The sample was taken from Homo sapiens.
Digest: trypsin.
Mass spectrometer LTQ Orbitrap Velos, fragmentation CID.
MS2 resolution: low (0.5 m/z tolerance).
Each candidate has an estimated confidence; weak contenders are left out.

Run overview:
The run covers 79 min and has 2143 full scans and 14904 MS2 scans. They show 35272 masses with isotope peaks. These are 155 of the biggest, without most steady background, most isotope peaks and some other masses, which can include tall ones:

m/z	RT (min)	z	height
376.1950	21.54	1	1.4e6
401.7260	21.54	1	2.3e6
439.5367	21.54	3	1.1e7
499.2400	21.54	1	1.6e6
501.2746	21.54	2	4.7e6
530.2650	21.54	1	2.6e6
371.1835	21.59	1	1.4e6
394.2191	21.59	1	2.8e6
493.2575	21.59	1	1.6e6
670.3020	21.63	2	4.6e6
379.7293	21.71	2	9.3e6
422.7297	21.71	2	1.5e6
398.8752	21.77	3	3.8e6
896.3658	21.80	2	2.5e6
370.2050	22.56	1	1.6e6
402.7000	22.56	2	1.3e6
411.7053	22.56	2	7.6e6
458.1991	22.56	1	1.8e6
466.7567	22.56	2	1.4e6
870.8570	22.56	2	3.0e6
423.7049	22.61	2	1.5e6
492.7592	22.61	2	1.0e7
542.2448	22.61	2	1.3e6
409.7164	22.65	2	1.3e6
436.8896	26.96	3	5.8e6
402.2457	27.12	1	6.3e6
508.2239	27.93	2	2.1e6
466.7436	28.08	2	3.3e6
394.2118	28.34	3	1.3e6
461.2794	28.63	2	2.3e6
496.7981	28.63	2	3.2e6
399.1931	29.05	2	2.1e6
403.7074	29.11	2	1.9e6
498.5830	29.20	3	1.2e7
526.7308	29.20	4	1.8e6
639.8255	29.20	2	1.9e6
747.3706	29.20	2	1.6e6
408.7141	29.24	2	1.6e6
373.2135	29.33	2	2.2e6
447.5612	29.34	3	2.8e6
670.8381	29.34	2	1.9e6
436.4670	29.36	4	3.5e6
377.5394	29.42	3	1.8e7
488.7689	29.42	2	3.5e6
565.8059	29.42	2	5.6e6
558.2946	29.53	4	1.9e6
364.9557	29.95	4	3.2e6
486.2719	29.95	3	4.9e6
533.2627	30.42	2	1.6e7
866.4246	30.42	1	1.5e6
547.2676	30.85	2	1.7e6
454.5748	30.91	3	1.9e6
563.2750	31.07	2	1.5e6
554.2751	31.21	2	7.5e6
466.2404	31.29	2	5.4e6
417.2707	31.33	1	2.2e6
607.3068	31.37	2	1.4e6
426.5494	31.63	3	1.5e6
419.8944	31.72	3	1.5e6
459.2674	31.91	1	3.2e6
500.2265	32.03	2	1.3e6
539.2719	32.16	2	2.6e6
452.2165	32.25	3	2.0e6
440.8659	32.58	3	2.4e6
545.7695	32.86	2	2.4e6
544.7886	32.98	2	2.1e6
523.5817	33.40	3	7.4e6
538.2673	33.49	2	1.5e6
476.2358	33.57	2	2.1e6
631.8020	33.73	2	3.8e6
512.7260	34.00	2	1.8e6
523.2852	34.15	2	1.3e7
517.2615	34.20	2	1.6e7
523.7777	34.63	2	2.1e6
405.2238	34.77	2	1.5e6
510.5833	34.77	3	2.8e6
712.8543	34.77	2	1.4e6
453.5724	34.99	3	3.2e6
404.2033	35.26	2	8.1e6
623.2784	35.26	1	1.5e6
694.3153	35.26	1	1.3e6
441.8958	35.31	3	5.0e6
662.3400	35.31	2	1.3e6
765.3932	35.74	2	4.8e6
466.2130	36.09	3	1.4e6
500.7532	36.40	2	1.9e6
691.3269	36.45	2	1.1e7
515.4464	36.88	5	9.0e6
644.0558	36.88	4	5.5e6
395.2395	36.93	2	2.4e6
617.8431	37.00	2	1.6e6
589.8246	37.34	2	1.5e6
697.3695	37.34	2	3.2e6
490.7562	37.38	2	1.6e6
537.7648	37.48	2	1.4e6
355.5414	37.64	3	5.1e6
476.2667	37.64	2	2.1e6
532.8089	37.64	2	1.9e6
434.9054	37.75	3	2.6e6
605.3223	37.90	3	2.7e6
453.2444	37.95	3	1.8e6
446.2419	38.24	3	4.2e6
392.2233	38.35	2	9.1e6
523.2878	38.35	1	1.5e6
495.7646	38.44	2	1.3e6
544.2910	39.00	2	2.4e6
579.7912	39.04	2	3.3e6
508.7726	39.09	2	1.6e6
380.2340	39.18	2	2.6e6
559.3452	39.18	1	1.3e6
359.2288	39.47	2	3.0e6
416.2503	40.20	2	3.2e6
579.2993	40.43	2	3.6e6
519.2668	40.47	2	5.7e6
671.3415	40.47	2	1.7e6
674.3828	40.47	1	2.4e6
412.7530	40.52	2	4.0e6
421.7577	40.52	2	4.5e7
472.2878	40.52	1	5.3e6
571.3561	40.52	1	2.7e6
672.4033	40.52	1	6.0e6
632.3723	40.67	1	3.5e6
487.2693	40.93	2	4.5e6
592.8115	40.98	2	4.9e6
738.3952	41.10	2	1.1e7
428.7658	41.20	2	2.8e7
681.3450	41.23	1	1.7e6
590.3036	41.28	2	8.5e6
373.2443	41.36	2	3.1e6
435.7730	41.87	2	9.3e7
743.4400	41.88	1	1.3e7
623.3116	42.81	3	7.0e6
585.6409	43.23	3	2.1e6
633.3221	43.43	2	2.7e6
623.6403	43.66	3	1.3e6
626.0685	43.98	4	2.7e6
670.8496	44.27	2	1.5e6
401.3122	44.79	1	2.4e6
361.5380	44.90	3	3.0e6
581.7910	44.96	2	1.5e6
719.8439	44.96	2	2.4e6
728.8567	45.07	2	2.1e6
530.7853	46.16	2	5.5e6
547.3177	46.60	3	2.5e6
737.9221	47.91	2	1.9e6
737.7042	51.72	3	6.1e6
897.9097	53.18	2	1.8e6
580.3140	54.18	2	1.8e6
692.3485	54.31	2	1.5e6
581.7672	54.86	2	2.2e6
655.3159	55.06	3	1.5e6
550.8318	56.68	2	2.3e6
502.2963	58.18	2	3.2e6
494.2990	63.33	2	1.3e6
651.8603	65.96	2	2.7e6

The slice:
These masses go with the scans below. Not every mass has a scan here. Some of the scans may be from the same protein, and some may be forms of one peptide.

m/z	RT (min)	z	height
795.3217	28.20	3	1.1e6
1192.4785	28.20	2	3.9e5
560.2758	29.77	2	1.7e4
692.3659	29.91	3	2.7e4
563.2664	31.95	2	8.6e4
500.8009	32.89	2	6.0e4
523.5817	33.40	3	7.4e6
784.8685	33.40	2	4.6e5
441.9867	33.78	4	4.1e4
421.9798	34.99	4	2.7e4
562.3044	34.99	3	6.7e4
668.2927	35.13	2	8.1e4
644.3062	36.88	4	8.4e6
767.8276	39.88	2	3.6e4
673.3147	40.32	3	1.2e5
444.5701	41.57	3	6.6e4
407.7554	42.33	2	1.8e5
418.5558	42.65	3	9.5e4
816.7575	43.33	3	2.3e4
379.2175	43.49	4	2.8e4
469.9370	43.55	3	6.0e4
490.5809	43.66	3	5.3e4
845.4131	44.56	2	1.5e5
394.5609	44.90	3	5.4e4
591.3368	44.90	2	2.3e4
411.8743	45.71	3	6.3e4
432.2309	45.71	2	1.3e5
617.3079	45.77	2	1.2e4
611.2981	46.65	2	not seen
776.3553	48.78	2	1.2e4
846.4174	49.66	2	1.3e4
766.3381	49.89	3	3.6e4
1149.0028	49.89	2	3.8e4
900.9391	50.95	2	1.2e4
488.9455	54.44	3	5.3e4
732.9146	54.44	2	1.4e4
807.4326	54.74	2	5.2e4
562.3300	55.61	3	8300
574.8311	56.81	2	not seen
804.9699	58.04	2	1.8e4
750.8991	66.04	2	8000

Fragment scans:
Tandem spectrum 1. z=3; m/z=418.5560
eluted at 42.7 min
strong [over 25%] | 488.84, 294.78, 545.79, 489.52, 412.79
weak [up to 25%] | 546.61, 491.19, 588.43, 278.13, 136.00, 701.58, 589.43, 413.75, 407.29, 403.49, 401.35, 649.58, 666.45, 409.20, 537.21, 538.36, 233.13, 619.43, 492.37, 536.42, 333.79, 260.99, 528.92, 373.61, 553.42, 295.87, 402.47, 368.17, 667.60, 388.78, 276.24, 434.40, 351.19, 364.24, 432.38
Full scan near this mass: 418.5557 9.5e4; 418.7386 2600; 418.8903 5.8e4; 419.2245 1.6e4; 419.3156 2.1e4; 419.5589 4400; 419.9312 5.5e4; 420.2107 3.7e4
What it could be:
1. YNFKLPGASEK (confidence 99%)
Source protein: Polynucleotide 5'-hydroxyl-kinase NOL9 (NOL9, Q5SY16)
Fragment assignments:
immonium Y 136.00
y2 276.24
b2 278.13
y6^2 294.78
b5^2 333.79
y7^2 351.19
b3-H2O 407.29
p-H2O^3 412.79
y4 434.40
y9^2 488.84
y5 491.19
y5 isotope 492.37
y10^2 545.79
b4 553.42
y6 588.43
b5 666.45
y7 701.58

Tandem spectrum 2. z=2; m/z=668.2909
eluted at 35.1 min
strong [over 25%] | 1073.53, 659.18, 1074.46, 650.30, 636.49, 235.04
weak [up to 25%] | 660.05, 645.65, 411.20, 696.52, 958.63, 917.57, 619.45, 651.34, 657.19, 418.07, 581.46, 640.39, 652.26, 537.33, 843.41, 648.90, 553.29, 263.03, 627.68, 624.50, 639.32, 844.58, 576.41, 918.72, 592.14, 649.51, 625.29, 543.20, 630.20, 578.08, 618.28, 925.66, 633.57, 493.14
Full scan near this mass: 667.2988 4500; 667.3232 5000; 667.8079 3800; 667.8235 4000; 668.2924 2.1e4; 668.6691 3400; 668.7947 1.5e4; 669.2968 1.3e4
What it could be:
1. YVDDM(ox)DGLYTK (confidence 99%)
Source protein: Polynucleotide 5'-hydroxyl-kinase NOL9 (NOL9, Q5SY16)
Fragment assignments:
a2 235.04
y3 411.20
b4 493.14
y9^2 537.33
y10-H2O^2 578.08
y5 581.46
b5 640.39
p-H2O^2 659.18
y6 696.52
y7 843.41
b8 925.66
y8 958.63
y9 1073.53
y9 isotope 1074.46

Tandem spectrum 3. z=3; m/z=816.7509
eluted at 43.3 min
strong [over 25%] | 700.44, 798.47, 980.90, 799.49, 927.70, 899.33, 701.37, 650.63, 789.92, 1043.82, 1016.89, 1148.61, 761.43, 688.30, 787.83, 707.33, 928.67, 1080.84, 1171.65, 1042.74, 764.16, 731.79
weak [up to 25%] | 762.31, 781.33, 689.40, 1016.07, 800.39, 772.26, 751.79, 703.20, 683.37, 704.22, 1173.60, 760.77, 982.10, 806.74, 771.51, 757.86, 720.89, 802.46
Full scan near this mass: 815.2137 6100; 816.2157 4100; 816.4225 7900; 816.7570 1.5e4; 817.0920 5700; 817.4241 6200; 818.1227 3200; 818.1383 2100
What it could be:
1. SAEEAYKQQIKEDNIGNQLLR with an M+1 precursor (confidence 55%)
2. SAEEAYKQQIKEDN(deam)IGNQLLR (confidence 10%)
3. SAEEAYKQQIKEDNIGN(deam)QLLR (confidence 10%)
4. SAEEAYKQQIKEDNIGNQ(deam)LLR (confidence 10%)
Source protein: NF-kappa-B-repressing factor (NKRF, O15226)
Fragment assignments for the leading candidate:
y11^2 650.63
b18^3 or y6-NH3 683.37
y6 700.44
y6 isotope 701.37
y12^2 707.33
y18^3 or b19^3 720.89
b13^2 760.77
y20^3 787.83
y15^2 899.33
y8 927.70
y8 isotope 928.67
y16^2 980.90
y17^2 1016.07
y9 1042.74
y18^2 or b19^2 1080.84
b10 1148.61
y10 1171.65

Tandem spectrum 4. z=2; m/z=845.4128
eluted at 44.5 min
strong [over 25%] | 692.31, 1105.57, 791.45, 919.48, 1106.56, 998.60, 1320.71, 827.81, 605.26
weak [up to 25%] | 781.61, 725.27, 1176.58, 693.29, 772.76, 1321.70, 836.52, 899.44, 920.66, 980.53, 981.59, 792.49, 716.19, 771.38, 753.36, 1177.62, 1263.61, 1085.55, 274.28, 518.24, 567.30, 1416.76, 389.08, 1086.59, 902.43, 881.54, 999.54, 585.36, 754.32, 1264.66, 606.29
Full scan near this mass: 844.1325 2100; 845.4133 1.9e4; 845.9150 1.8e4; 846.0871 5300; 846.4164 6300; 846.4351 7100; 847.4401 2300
What it could be:
1. GALQGSAWQVSSEDVR (confidence 99%)
Source protein: Ribosomal biogenesis protein LAS1L (LAS1L, Q9Y4W2)
Fragment assignments:
y2 274.28
y3 389.08
y4 518.24
b7-H2O 567.30
b7 585.36
y5 605.26
y5 isotope 606.29
y6 692.31
y6 isotope 693.29
b8-H2O 753.36
b8 771.38
y14^2 781.61
y7 791.45
y7 isotope 792.49
p-H2O^2 836.52
b9-H2O 881.54
b9 899.44
y8-NH3 902.43
y8 919.48
y8 isotope 920.66
b10-H2O 980.53
b10 998.60
b10 isotope 999.54
b11 1085.55
b11 isotope 1086.59
y9 1105.57
y9 isotope 1106.56
y10 1176.58
y10 isotope 1177.62
y11 1263.61
y11 isotope 1264.66
y12 1320.71
y12 isotope 1321.70
b14 1416.76

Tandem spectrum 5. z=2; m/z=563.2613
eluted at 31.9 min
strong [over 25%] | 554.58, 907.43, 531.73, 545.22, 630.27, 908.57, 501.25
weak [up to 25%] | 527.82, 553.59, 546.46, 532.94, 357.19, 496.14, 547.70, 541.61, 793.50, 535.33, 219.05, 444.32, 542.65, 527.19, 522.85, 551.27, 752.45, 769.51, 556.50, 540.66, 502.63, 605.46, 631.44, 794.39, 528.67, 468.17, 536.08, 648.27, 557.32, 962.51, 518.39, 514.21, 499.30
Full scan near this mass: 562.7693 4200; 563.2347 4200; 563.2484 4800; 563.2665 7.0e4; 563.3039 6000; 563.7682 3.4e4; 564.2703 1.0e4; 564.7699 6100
What it could be:
1. AM(ox)NYEGSPIK (confidence 99%)
Source protein: Nucleophosmin (NPM1, P06748)
Fragment assignments:
b2 219.05
y3 357.19
y4 444.32
a4 468.17
b4 496.14
y5 501.25
y9^2 527.82
p-H2O^2 554.58
y6 630.27
y6 isotope 631.44
y7 793.50
y7 isotope 794.39
y8 907.43
y8 isotope 908.57
b9-NH3 962.51

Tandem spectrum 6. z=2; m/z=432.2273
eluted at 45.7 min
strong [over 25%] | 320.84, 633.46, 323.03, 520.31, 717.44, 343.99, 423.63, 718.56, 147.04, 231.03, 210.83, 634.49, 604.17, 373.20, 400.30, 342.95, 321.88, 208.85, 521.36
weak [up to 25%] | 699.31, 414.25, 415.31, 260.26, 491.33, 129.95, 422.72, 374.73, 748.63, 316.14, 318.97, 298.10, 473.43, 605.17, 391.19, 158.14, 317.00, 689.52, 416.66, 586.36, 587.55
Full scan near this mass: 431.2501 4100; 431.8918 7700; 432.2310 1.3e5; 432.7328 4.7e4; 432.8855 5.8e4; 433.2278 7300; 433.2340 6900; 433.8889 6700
What it could be:
1. ETIEMLK (confidence 98%)
Source protein: Neuron navigator 3 (NAV3, Q8IVL0)
Fragment assignments:
y1 147.04
b2 231.03
y2 260.26
a3 316.14
b3 343.99
y3-H2O 373.20
y3 391.19
p-H2O^2 423.63
y4 520.31
y4 isotope 521.36
b5-H2O 586.36
b5 604.17
b5 isotope 605.17
y5 633.46
y5 isotope 634.49
b6-H2O 699.31
b6 717.44

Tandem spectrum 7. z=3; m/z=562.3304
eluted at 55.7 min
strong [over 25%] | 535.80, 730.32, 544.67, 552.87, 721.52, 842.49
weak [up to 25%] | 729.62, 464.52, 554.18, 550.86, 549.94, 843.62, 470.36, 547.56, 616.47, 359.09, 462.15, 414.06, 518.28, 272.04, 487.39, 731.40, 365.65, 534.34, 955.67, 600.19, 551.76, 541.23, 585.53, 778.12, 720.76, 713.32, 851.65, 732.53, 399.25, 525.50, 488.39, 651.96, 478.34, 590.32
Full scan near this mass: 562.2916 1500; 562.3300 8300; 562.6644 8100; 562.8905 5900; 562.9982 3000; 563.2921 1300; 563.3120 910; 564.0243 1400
What it could be:
1. LLNKLFLINEQSPR (confidence 99%)
Source protein: Nucleolus and neural progenitor protein (NEPRO, Q6NW34)
Fragment assignments:
y2 272.04
y3 359.09
b6^2 or y6^2 365.65
b8^2 478.34
y4 487.39
b9^2 535.80
y5 616.47
y6-NH3 713.32
b6 729.62
y6 730.32
y6 isotope 731.40
b7 842.49
b7 isotope 843.62
b8 955.67

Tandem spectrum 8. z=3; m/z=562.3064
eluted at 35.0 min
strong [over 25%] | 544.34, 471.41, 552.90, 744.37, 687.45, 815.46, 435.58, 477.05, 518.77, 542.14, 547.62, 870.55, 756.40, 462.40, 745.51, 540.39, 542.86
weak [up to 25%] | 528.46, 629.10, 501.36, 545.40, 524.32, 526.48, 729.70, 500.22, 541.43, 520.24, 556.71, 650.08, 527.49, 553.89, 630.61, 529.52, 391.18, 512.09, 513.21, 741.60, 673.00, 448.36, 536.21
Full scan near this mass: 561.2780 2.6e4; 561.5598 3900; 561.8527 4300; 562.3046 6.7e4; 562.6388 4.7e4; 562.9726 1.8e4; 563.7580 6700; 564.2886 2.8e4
What it could be:
1. VKREDLEAGGENLVR (confidence 99%)
Source protein: PR domain zinc finger protein 15 (PRDM15, P57071)
Fragment assignments:
b7^2 435.58
b8-H2O^2 462.40
b8^2 471.41
y4 501.36
b10^2 528.46
b12^2 650.08
y6 687.45
y13^2 729.70
b6 741.60
y7 744.37
y7 isotope 745.51
y8 815.46
b7 870.55

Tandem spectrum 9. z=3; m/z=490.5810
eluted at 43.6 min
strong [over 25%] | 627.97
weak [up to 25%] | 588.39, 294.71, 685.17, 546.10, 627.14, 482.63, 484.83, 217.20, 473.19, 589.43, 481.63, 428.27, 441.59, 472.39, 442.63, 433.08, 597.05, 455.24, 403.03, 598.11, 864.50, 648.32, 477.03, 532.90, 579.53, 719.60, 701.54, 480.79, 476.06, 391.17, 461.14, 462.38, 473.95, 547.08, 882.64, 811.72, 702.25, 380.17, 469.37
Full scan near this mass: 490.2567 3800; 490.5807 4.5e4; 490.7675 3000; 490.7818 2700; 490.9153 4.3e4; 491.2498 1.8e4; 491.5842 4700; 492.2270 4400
Against scan 1, the neutral mass is about 216.08 Da heavier. Recurring here: scan 1's y6, y6^2, y7 and y10^2. Moved by the same mass: that scan's b5 to 882.64 (b7 here).
What it could be:
1. TDYNFKLPGASEK (confidence 99%)
Source protein: Polynucleotide 5'-hydroxyl-kinase NOL9 (NOL9, Q5SY16)
Fragment assignments:
b2 217.20
y6^2 294.71
b3 380.17
y5-H2O 473.19
p-H2O^3 484.83
y10^2 546.10
y6 588.39
y6 isotope 589.43
y11^2 627.14
y12^2 685.17
y7 701.54
b7 882.64

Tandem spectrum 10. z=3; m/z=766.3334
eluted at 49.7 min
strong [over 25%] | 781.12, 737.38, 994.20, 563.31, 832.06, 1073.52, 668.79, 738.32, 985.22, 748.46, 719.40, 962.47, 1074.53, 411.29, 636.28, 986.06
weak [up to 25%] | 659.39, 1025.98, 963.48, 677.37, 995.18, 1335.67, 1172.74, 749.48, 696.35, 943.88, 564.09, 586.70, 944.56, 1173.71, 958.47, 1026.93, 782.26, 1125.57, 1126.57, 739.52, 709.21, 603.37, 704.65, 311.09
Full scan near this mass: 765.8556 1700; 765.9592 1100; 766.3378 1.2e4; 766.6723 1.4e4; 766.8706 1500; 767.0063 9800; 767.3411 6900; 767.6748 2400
Against scan 2, the neutral mass is about 961.41 Da heavier. Shared peaks include scan 2's y3, y6, y8 and y9.
What it could be:
1. YM(ox)PDLTPQYVDDM(ox)DGLYTK (confidence 99%)
Source protein: Polynucleotide 5'-hydroxyl-kinase NOL9 (NOL9, Q5SY16)
Fragment assignments:
b2 311.09
y3 411.29
b9^2 563.31
y10^2 586.70
b5 636.28
y11-H2O^2 659.39
y6 696.35
b6 737.38
b6 isotope 738.32
y13^2 781.12
b16^2 943.88
y8 958.47
b8 962.47
b8 isotope 963.48
y17^2 994.20
y9 1073.52
y9 isotope 1074.53
b9 1125.57
y11 1335.67

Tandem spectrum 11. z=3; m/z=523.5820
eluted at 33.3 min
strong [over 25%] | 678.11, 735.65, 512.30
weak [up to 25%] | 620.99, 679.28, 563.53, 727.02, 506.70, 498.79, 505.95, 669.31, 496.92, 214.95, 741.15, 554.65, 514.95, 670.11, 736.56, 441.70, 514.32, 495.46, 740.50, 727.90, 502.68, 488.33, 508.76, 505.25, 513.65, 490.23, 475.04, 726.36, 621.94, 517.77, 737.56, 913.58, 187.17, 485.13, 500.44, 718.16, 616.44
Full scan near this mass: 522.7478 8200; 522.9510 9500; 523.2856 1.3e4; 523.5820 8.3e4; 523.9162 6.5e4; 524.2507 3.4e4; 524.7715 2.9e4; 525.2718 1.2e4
What it could be:
1. VDNDENEHQLSLR (confidence 99%)
Source protein: Nucleophosmin (NPM1, P06748)
Fragment assignments:
a2 187.17
y7^2 441.70
y4 488.33
y8^2 498.79
y9^2 563.53
y5 616.44
y10^2 620.99
y11^2 678.11
y12^2 735.65

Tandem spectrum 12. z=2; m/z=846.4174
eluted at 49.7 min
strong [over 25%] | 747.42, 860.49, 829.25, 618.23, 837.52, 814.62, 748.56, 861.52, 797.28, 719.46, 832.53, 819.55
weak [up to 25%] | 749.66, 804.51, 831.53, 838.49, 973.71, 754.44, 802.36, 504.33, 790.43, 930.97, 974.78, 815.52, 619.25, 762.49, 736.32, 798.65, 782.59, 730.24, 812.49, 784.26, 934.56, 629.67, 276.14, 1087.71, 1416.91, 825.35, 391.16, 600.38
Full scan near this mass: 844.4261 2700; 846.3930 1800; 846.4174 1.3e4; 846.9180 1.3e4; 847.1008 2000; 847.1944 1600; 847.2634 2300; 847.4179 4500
What it could be:
1. IAADM(ox)SNIIENLDTR (confidence 99%)
Source protein: Phospholipase D1 (PLD1, Q13393)
Fragment assignments:
y2 276.14
y3 391.16
y4 504.33
y5-H2O 600.38
y5 618.23
y5 isotope 619.25
b7 719.46
y6 747.42
y6 isotope 748.56
y13^2 754.44
b8 832.53
p-H2O^2 837.52
y7 860.49
y7 isotope 861.52
y8 973.71
y9 1087.71
b13 1416.91

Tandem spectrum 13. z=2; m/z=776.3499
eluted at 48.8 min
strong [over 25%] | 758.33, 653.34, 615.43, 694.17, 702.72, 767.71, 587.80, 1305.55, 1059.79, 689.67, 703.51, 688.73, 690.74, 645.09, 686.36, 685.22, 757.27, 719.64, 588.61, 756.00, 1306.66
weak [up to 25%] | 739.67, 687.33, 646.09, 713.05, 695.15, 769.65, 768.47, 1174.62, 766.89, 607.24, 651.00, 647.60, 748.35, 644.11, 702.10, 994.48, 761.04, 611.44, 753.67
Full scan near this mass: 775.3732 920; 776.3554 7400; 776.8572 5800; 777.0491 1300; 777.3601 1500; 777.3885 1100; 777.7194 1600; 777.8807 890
What it could be:
1. LDSELKNMQDMVE (confidence 99%)
Source protein: Keratin, type II cytoskeletal 1 (KRT1, P04264) (or a close relative), a common contaminant
Fragment assignments:
b10^2 587.80
b11^2 or y11-H2O^2 653.34
b6 686.36
p-H2O^2 767.71
y8 994.48
b10 1174.62
b11 1305.55
b11 isotope 1306.66

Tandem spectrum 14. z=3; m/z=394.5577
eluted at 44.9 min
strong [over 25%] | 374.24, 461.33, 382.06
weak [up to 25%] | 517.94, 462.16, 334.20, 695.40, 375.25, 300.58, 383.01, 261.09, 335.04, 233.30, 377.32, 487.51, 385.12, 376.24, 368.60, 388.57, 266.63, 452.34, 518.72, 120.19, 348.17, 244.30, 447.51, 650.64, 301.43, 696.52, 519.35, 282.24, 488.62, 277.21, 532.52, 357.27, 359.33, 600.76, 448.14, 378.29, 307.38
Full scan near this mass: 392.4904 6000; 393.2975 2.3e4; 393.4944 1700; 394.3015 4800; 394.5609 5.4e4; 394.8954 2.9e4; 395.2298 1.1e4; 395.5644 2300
What it could be:
1. FLRDYILNK (confidence 99%)
Source protein: Protein KRI1 homolog (KRI1, Q8N9T8)
Fragment assignments:
a2 233.30
y2 or b2 261.09
b4^2 266.63
b5^2 348.17
y3-NH3 357.27
y3 374.24
y3 isotope 375.25
p-H2O^3 388.57
b7-H2O^2 or y7-H2O^2 452.34
y7^2 or b7^2 461.33
y4 487.51
y8^2 517.94
b5 695.40
b5 isotope 696.52

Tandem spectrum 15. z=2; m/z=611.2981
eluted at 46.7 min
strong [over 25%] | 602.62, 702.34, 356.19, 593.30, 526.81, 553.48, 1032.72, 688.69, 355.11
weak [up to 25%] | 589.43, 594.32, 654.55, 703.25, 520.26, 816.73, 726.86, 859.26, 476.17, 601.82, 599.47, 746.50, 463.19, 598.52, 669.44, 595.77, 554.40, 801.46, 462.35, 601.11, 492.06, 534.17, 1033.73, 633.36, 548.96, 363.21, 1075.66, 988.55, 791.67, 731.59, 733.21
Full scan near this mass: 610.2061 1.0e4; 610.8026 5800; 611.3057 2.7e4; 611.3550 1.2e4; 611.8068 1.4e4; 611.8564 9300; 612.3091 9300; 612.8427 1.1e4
What it could be:
1. (ac)-M(ox)ESGAVLLESK (confidence 99%)
Source protein: GDNF-inducible zinc finger protein 1 (GZF1, Q9H116)
Fragment assignments:
y3 363.21
b4 463.19
y4 476.17
b5 534.17
y5 589.43
p-H2O^2 602.62
b6 633.36
y6 688.69
b7 746.50
y8 816.73
b9 988.55
y10 1032.72
y10 isotope 1033.73
b10 1075.66

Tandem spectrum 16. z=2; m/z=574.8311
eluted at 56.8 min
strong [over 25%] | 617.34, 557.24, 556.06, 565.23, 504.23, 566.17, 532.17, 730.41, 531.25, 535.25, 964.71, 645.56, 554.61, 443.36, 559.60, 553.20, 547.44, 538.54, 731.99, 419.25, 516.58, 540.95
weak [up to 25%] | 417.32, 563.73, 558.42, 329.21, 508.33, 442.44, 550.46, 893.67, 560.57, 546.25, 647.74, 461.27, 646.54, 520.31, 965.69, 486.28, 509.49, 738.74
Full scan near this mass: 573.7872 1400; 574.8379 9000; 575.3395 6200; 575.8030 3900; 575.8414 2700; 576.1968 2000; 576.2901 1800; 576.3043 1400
What it could be:
1. LAAYLISLER (confidence 99%)
Source protein: Zinc finger protein 653 (ZNF653, Q96CK0)
Fragment assignments:
y3 417.32
b4 419.25
y4-H2O 486.28
y4 504.23
b5 532.17
y5 617.34
b6 645.56
b6 isotope 646.54
y6 730.41
y7 893.67
y8 964.71
y8 isotope 965.69

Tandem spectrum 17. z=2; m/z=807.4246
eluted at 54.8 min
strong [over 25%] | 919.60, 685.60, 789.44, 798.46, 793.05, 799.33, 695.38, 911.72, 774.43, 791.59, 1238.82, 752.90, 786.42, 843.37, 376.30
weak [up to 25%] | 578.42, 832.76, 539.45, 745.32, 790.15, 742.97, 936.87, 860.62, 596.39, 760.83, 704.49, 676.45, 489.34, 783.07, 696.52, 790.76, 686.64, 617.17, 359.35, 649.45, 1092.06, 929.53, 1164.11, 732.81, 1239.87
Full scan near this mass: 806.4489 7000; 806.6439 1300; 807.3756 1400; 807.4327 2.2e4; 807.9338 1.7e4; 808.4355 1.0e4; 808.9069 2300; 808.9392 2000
What it could be:
1. (pyro)-QLLNSGVSM(ox)PVIQTK (confidence 99%)
Source protein: Nucleolus and neural progenitor protein (NEPRO, Q6NW34)
Fragment assignments:
y3-NH3 359.35
y3 376.30
y4 489.34
b5 539.45
b6-H2O 578.42
b6 596.39
y6 685.60
y6 isotope 686.64
b7 or y13^2 695.38
p-H2O^2 798.46
y8 919.60
b9 929.53
b12 1238.82
b12 isotope 1239.87

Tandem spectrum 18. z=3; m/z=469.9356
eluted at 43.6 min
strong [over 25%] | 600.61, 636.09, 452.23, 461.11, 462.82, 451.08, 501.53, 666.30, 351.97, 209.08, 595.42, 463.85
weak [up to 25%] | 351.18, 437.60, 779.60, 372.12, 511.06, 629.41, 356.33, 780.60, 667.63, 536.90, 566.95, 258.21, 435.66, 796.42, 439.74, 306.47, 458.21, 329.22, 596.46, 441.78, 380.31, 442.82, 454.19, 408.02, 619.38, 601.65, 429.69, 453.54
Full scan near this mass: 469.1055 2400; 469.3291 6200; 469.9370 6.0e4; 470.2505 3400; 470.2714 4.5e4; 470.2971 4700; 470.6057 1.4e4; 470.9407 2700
What it could be:
1. HAAADEALKILQK (confidence 99%)
Source protein: NF-kappa-B-repressing factor (NKRF, O15226)
Fragment assignments:
b2 209.08
y2-NH3 258.21
b4 351.18
b9^2 454.19
y4 501.53
b10^2 511.06
y11^2 600.61
y5 629.41
y12^2 636.09
b7 666.30

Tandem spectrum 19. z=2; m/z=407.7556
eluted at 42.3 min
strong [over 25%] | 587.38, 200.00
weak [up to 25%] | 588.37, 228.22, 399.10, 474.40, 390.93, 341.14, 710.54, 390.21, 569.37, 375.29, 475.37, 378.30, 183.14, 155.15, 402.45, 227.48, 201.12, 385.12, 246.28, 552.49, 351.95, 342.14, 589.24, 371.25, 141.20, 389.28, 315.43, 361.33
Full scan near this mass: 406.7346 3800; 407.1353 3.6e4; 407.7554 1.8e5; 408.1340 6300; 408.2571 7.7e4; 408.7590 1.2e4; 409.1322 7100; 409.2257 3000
What it could be:
1. NIIVEVK (confidence 95%)
Source protein: Transcriptional repressor CTCF (CTCF, P49711)
Fragment assignments:
a2 200.00
b2 228.22
y2 246.28
b3 341.14
y3 375.29
p-H2O^2 399.10
y4 474.40
y4 isotope 475.37
b5 569.37
y5 587.38
y5 isotope 588.37

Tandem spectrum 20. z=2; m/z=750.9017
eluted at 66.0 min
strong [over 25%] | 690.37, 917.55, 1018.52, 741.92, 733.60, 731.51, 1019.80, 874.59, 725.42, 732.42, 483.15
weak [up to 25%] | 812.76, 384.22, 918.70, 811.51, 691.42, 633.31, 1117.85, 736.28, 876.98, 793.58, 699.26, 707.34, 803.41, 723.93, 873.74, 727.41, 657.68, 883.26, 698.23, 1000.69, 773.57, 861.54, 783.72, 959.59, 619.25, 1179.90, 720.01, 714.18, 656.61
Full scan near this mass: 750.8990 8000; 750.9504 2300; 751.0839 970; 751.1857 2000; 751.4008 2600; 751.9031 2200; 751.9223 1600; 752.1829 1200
What it could be:
1. (ac)-LLDVTGGLGTDELR (confidence 40%)
Source protein: Ribosomal biogenesis protein LAS1L (LAS1L, Q9Y4W2), if the peptide is right
Fragment assignments:
b3 384.22
b4 483.15
y5 633.31
y6 690.37
y6 isotope 691.42
b7 698.23
p-H2O^2 741.92
y7 803.41
b8 811.51
y9 917.55
y9 isotope 918.70
y10 1018.52

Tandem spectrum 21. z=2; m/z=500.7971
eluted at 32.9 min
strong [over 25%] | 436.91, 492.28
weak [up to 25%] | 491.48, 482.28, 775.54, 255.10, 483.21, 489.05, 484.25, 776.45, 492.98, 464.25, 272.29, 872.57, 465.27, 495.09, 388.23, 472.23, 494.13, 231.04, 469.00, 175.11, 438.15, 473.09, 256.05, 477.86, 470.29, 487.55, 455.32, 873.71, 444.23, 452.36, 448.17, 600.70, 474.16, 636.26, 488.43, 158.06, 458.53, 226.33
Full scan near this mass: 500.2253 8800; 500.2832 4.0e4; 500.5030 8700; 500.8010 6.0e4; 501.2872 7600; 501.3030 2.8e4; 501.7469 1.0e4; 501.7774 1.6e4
What it could be:
1. KPPIQYVR (confidence 85%)
Source protein: E3 ubiquitin-protein ligase ZFP91 (ZFP91, Q96JP5)
Fragment assignments:
y1-NH3 158.06
y1 175.11
b2 226.33
y6^2 388.23
y7^2 436.91
p-H2O^2 492.28
y6 775.54
y6 isotope 776.45
y7 872.57
y7 isotope 873.71

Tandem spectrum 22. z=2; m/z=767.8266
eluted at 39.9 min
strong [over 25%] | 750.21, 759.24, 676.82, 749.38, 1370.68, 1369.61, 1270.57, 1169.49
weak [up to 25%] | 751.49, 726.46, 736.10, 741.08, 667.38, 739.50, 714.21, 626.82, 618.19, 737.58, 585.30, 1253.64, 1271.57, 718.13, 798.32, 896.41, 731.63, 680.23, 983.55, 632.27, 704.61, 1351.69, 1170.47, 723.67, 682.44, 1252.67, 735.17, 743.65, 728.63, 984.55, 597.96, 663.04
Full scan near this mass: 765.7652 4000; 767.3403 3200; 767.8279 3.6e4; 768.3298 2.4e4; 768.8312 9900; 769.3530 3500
What it could be:
1. GIHENETDSWTVM(ox) (confidence 99%)
Source protein: Nucleolus and neural progenitor protein (NEPRO, Q6NW34)
Fragment assignments:
b6 680.23
y12^2 739.50
p-H2O^2 759.24
b8 896.41
b9 983.55
b10 1169.49
b10 isotope 1170.47
b11-H2O 1252.67
b11-NH3 1253.64
b11 1270.57
b11 isotope 1271.57
b12-H2O 1351.69
b12 1369.61

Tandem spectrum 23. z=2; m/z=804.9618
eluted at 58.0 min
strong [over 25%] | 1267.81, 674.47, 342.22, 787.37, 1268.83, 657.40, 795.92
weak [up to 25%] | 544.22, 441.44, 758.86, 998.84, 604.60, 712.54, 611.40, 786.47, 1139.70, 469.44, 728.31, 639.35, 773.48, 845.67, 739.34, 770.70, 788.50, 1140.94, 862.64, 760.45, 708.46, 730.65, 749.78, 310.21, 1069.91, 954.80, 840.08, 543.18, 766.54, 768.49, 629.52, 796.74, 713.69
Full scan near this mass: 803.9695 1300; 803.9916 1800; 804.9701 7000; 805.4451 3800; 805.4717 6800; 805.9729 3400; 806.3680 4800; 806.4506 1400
What it could be:
1. NKIIAATIENAQPIL (confidence 99%)
Source protein: Keratin, type I cytoskeletal 16 (KRT16, P08779) (or a close relative), a common contaminant
Fragment assignments:
y3 342.22
a4 441.44
b4 469.44
b6 611.40
b7 712.54
b7 isotope 713.69
y7-H2O 766.54
p-H2O^2 795.92
b9 954.80
y9 998.84
y10 1069.91
b11 1139.70
b12 1267.81
b12 isotope 1268.83

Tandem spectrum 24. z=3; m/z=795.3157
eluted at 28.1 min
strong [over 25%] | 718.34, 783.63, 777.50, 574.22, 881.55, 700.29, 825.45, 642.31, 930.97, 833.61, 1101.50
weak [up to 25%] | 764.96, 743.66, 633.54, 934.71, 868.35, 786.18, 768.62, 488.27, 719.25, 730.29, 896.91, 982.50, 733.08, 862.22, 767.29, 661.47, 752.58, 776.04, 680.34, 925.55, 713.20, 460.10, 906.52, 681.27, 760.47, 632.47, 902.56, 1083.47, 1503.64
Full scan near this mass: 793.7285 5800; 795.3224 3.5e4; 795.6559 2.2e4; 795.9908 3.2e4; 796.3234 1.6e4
What it could be:
1. GGGGGGYGSGGSSYGSGGGSYGSGGGGGGGR (confidence 90%)
Source protein: Keratin, type II cytoskeletal 1 (KRT1, P04264) (or a close relative), a common contaminant
Fragment assignments:
y6 460.10
b7-H2O 488.27
y8 574.22
y17-H2O^2 633.54
y17^2 642.31
y9 661.47
b18^2 680.34
y10 718.34
y10 isotope 719.25
b20^2 752.58
y19^2 767.29
b22^2 862.22
y22^2 868.35
y11 881.55
b23-H2O^2 896.91
y23-H2O^2 902.56
b24-H2O^2 925.55
y24-H2O^2 930.97
b24^2 934.71
b26-H2O^2 982.50
b14-H2O 1083.47
b14 1101.50
b20 1503.64

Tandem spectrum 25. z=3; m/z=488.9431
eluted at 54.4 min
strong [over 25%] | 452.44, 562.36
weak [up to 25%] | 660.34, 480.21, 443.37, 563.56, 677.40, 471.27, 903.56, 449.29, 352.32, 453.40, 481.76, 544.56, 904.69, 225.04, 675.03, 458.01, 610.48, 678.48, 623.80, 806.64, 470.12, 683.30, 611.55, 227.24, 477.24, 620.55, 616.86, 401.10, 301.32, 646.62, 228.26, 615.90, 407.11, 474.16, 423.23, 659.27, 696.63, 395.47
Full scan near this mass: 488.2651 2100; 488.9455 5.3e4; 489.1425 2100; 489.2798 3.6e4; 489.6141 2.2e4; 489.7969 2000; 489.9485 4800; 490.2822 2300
What it could be:
1. HTLPLPEGFQVVK (confidence 99%)
Source protein: Transcriptional repressor CTCF (CTCF, P49711)
Fragment assignments:
b3 352.32
y8-H2O^2 443.37
b4 449.29
y8^2 452.44
b5 562.36
b11^2 610.48
y5 620.55
b12^2 or y6-NH3 660.34
y6 677.40
y6 isotope 678.48
y8 903.56
y8 isotope 904.69

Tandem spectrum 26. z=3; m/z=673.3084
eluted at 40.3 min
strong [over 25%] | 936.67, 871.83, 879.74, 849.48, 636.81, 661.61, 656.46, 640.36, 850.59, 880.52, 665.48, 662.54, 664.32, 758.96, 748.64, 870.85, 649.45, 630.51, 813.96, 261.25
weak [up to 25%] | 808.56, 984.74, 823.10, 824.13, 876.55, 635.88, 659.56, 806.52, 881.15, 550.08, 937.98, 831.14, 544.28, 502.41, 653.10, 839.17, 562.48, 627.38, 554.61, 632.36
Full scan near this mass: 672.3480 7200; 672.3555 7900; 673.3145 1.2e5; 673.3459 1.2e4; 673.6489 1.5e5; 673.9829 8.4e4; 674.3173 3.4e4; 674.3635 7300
What it could be:
1. GIHENETDSWTVM(ox)QINK (confidence 90%)
Source protein: Nucleolus and neural progenitor protein (NEPRO, Q6NW34)
Fragment assignments:
y2 261.25
y4 502.41
y5-NH3 632.36
b11^2 635.88
y5 649.45
y6 748.64
b13^2 758.96
b14-H2O^2 813.96
b14^2 823.10
y7 849.48
b15^2 879.74
b16^2 936.67

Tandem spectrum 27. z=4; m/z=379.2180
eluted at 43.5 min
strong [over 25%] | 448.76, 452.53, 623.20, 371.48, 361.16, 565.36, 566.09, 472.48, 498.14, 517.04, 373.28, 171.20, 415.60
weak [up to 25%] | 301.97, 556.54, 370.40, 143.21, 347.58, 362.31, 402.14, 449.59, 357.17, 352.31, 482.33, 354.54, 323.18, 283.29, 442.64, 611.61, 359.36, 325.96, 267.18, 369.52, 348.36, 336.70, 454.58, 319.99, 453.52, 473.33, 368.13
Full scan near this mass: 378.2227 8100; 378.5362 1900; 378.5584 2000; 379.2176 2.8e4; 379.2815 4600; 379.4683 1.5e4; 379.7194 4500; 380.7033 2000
What it could be:
1. VAVDPETVFKRPR (confidence 99%)
Source protein: Cancer/testis antigen family 45 member A2 (CT45A2, Q5DJT8) (or a close relative)
Fragment assignments:
a2 143.21
b2 171.20
y6^2 402.14
y11^3 448.76
y7^2 452.53
y12^3 472.48
b5 482.33
y8^2 517.04
y4 or y9-H2O^2 556.54
y9^2 565.36
y10^2 623.20

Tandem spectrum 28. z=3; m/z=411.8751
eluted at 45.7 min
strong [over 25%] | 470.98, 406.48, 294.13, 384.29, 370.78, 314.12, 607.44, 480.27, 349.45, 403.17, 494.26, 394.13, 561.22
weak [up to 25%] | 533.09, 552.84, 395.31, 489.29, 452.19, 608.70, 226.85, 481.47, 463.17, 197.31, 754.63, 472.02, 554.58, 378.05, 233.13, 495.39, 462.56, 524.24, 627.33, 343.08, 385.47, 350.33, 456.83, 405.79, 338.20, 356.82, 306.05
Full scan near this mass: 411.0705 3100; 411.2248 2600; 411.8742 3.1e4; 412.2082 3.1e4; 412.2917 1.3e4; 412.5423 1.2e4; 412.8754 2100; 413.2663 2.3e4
What it could be:
1. EGKRPWGEM(ox)K (confidence 95%)
Source protein: Golgi-associated RAB2 interactor protein 5B (GARIN5B, Q8N5Q1)
Fragment assignments:
y2 294.13
b6^2 378.05
b7^2 406.48
y4-NH3 463.17
b8^2 470.98
y4 480.27
y4 isotope 481.47
y8^2 524.24
y9^2 552.84

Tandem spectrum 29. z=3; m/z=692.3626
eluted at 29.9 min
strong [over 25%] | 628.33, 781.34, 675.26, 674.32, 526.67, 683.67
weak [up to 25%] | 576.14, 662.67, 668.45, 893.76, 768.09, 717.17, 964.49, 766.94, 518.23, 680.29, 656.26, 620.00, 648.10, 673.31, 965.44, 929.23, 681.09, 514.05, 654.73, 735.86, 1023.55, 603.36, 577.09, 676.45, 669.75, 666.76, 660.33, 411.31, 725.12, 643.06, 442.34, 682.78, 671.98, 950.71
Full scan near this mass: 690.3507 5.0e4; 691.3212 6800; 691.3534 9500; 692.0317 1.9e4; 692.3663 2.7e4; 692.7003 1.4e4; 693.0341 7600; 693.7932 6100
What it could be:
1. RSSPSARPPDVPGQQPQAAK with an M+1 precursor (confidence 85%)
Source protein: E3 ubiquitin-protein ligase ZFP91 (ZFP91, Q96JP5)
Fragment assignments:
y5 514.05
b10^2 526.67
b11^2 or y17-H2O^3 576.14
b18^3 620.00
y13^2 666.76
b14^2 717.17
b15^2 781.34
b17^2 893.76
b18^2 929.23
y19-H2O^2 950.71
b19^2 964.49
y10 1023.55

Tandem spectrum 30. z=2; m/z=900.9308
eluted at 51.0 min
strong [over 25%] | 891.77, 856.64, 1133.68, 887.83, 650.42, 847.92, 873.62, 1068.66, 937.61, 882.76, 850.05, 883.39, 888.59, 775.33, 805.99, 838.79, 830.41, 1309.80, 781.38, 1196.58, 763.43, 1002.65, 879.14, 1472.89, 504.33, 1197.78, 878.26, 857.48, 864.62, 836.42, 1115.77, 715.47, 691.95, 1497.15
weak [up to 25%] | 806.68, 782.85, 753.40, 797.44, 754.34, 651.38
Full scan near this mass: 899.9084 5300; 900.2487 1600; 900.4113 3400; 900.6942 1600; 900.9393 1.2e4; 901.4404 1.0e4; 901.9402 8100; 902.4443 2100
What it could be:
1. NTLYLQMSSLKSEDTA (confidence 99%)
Fragment assignments:
y5-H2O 504.33
y6 650.42
y6 isotope 651.38
b6-H2O 715.47
y7 763.43
b14^2 805.99
a7 836.42
b15^2 856.64
b7 864.62
p-H2O^2 891.77
y9 937.61
y10 1068.66
b10-H2O 1133.68
y11 1196.58
y11 isotope 1197.78
y12 1309.80
y13 1472.89

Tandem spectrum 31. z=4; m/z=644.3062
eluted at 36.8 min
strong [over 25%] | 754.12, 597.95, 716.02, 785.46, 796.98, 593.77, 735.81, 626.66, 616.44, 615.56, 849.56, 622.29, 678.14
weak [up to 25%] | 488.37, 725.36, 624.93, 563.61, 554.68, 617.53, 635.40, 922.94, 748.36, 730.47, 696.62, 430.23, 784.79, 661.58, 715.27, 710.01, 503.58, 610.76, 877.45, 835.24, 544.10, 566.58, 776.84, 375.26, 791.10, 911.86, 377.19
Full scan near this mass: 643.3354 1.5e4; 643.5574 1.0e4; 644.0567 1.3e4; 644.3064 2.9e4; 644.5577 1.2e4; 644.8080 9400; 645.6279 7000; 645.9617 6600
Relative to scan 11, the neutral mass is about 1005.47 Da heavier. The peaks in common include scan 11's y4, y5 and y12^2.
What it could be:
1. ADKDYHFKVDN(deam)DENEHQLSLR (confidence 55%)
2. ADKDYHFKVDNDEN(deam)EHQLSLR (confidence 20%)
3. ADKDYHFKVDNDENEHQLSLR with an M+1 precursor (confidence 10%)
4. ADKDYHFKVDNDENEHQ(deam)LSLR (confidence 5%)
Source protein: Nucleophosmin (NPM1, P06748)
Fragment assignments for the leading candidate:
y3 375.26
b4 430.23
y4 488.37
b8^2 503.58
y5 616.44
y16^3 661.58
b17^3 696.62
y17^3 716.02
b12^2 725.36
b6 730.47
y12^2 735.81
y18^3 754.12
y13^2 785.46
y19^3 796.98
y14^2 849.56
b7 877.45
y15^2 922.94

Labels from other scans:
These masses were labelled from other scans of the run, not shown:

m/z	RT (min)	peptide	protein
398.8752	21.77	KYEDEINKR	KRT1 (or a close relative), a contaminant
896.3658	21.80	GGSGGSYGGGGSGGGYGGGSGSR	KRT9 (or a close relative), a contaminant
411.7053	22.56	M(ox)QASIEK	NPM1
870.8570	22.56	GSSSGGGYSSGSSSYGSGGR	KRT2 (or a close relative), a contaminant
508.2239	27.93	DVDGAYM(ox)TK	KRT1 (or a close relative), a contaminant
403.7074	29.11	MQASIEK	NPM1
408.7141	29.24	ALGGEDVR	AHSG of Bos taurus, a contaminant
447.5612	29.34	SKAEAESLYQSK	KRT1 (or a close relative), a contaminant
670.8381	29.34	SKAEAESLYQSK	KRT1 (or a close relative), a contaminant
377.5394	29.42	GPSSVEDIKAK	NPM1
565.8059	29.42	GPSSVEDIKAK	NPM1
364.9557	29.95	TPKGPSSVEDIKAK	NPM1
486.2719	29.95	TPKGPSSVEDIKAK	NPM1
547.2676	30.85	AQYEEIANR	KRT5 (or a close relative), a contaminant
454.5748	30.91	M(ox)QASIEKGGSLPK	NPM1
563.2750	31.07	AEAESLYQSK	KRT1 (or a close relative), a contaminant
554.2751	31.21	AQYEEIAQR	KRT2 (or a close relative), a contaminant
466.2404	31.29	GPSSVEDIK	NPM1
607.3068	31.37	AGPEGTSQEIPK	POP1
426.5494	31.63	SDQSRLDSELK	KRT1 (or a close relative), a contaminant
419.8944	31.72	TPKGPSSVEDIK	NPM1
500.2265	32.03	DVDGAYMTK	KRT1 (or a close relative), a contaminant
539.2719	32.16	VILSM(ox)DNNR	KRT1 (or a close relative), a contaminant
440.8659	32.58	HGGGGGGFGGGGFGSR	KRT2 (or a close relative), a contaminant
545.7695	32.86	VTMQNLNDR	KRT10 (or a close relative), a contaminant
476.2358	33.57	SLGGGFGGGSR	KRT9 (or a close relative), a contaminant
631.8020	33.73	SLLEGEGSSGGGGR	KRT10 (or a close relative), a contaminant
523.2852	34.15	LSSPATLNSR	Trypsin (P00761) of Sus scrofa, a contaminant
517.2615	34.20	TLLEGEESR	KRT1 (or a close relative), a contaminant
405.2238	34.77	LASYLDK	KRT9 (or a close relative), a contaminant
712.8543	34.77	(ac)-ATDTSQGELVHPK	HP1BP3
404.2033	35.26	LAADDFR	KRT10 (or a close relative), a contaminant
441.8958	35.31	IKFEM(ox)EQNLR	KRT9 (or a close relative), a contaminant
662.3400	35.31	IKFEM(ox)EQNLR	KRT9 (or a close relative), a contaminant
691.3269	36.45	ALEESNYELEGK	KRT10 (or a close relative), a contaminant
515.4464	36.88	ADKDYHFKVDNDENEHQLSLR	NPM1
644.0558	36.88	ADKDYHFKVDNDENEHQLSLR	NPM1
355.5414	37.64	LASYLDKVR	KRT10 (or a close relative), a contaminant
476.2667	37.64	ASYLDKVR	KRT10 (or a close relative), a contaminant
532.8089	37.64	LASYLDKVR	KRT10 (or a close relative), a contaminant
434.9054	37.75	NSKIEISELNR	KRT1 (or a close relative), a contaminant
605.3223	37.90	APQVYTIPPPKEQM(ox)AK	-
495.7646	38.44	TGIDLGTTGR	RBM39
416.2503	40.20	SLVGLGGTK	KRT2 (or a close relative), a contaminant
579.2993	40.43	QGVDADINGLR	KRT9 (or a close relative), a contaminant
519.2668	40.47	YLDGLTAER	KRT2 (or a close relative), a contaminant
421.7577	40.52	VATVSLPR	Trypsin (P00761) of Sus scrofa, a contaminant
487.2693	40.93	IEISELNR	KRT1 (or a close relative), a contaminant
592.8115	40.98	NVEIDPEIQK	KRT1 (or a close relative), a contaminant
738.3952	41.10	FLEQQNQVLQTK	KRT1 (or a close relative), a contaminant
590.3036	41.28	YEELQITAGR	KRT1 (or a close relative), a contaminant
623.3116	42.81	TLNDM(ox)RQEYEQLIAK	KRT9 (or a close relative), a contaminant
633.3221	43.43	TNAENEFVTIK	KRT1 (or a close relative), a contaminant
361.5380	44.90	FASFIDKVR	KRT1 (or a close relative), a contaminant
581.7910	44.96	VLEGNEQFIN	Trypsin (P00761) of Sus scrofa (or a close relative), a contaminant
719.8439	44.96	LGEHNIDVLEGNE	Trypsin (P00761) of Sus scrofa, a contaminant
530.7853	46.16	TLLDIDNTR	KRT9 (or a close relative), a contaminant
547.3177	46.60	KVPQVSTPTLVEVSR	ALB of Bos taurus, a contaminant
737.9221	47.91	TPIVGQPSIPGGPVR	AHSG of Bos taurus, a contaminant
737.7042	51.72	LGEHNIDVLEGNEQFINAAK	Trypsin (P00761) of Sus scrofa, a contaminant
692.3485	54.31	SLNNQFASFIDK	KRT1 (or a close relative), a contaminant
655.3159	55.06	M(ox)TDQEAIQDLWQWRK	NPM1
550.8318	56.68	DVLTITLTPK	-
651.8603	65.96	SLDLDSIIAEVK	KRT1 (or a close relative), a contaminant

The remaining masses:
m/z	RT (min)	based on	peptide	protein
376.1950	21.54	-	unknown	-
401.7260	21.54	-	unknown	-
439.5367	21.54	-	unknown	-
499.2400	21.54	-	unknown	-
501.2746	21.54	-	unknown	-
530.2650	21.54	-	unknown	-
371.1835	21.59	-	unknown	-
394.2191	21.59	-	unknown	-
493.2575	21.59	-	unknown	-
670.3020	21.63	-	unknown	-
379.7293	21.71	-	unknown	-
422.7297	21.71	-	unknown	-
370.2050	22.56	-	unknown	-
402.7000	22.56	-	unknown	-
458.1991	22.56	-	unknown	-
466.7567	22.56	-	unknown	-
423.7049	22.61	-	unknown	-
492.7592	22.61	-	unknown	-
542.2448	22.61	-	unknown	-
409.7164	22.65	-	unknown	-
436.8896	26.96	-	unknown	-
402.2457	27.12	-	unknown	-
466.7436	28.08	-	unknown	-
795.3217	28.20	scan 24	GGGGGGYGSGGSSYGSGGGSYGSGGGGGGGR	KRT1 (or a close relative), a contaminant
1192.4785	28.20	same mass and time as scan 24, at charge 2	GGGGGGYGSGGSSYGSGGGSYGSGGGGGGGR	KRT1 (or a close relative), a contaminant
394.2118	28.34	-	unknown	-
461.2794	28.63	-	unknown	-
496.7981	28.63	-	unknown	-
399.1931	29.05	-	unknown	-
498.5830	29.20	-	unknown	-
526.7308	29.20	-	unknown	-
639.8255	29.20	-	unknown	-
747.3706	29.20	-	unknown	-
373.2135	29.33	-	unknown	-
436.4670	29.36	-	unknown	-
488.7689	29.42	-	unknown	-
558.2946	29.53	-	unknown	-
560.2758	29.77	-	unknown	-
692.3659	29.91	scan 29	RSSPSARPPDVPGQQPQAAK with an M+1 precursor	ZFP91
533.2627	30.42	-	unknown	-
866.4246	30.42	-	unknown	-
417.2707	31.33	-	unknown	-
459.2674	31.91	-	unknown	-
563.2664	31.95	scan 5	AM(ox)NYEGSPIK	NPM1
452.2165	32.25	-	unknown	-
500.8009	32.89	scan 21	KPPIQYVR	ZFP91
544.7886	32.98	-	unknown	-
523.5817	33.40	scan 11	VDNDENEHQLSLR	NPM1
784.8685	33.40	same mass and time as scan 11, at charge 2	VDNDENEHQLSLR	NPM1
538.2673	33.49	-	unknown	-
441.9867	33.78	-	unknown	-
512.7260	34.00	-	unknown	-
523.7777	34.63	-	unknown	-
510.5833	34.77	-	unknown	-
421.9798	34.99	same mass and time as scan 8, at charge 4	VKREDLEAGGENLVR	PRDM15
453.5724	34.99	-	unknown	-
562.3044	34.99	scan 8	VKREDLEAGGENLVR	PRDM15
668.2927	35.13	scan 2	YVDDM(ox)DGLYTK	NOL9
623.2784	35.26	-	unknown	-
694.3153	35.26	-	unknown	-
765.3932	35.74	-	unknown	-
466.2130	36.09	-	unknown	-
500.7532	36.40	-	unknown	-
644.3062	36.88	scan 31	ADKDYHFKVDN(deam)DENEHQLSLR (modification uncertain)	NPM1
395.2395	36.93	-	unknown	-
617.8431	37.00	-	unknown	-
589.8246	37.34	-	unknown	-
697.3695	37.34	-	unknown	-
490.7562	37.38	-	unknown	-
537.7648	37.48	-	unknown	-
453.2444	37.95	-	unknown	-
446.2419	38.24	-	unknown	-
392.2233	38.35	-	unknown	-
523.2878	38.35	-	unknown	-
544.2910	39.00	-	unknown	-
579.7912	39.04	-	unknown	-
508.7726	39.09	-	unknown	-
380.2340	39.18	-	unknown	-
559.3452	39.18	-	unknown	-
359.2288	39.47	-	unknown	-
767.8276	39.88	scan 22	GIHENETDSWTVM(ox)	NEPRO
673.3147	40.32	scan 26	GIHENETDSWTVM(ox)QINK	NEPRO
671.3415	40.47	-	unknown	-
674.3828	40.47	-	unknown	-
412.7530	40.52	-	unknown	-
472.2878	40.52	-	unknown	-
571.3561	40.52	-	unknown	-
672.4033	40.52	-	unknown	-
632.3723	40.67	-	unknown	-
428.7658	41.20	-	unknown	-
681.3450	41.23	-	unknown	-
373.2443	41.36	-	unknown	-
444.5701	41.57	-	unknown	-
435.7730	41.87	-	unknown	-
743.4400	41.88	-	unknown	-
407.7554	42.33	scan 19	NIIVEVK	CTCF
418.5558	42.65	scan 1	YNFKLPGASEK	NOL9
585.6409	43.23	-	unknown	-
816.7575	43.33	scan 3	SAEEAYKQQIKEDNIGNQLLR with an M+1 precursor (modification uncertain)	NKRF
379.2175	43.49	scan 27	VAVDPETVFKRPR	CT45A2 (or a close relative)
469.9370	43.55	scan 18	HAAADEALKILQK	NKRF
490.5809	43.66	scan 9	TDYNFKLPGASEK	NOL9
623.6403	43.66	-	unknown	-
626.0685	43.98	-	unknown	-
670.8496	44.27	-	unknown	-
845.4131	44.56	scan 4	GALQGSAWQVSSEDVR	LAS1L
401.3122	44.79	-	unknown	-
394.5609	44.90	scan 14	FLRDYILNK	KRI1
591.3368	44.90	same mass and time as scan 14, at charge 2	FLRDYILNK	KRI1
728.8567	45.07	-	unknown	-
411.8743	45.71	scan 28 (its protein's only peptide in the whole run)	EGKRPWGEM(ox)K	GARIN5B (rests on one peptide)
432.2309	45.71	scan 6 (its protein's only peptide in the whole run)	ETIEMLK	NAV3 (rests on one peptide)
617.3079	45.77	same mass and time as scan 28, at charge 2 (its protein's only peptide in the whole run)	EGKRPWGEM(ox)K	GARIN5B (rests on one peptide)
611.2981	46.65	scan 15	(ac)-M(ox)ESGAVLLESK	GZF1
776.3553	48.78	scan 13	LDSELKNMQDMVE	KRT1 (or a close relative), a contaminant
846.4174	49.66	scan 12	IAADM(ox)SNIIENLDTR	PLD1
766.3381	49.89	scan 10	YM(ox)PDLTPQYVDDM(ox)DGLYTK	NOL9
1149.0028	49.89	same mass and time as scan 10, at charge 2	YM(ox)PDLTPQYVDDM(ox)DGLYTK	NOL9
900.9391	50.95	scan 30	NTLYLQMSSLKSEDTA	-
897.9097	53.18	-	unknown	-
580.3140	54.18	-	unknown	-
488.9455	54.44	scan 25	HTLPLPEGFQVVK	CTCF
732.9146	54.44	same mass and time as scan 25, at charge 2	HTLPLPEGFQVVK	CTCF
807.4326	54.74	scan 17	(pyro)-QLLNSGVSM(ox)PVIQTK	NEPRO
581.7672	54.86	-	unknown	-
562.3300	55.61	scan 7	LLNKLFLINEQSPR	NEPRO
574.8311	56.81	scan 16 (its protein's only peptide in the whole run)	LAAYLISLER	ZNF653 (rests on one peptide)
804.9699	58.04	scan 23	NKIIAATIENAQPIL	KRT16 (or a close relative), a contaminant
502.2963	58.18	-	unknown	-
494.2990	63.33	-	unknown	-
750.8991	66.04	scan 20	(ac)-LLDVTGGLGTDELR (only a guess)	LAS1L, if the peptide is right

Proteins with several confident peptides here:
- Scans 1, 2, 9 and 10: 4 peptides of Polynucleotide 5'-hydroxyl-kinase NOL9 (NOL9, Q5SY16). These scans cover residues 441-459 and 665-677 of its 702 residues.
- Scans 3 and 18: 2 peptides of NF-kappa-B-repressing factor (NKRF, O15226). These scans cover residues 399-411 and 540-560 of its 690 residues.
- Scans 5, 11 and 31: 3 peptides of Nucleophosmin (NPM1, P06748). These scans cover residues 25-45 and 64-73 of its 294 residues.
- Scans 7, 17, 22 and 26: 4 peptides of Nucleolus and neural progenitor protein (NEPRO, Q6NW34). These scans cover residues 254-267, 505-519 and 529-545 of its 567 residues.
- Scans 13 and 24: 2 peptides of Keratin, type II cytoskeletal 1 (KRT1, P04264), a common contaminant. These scans cover residues 252-264 and 519-549 of its 644 residues.
- Scans 19 and 25: 2 peptides of Transcriptional repressor CTCF (CTCF, P49711). These scans cover residues 156-168 and 683-689 of its 727 residues.
- Scans 21 and 29: 2 peptides of E3 ubiquitin-protein ligase ZFP91 (ZFP91, Q96JP5). These scans cover residues 81-100 and 305-312 of its 570 residues.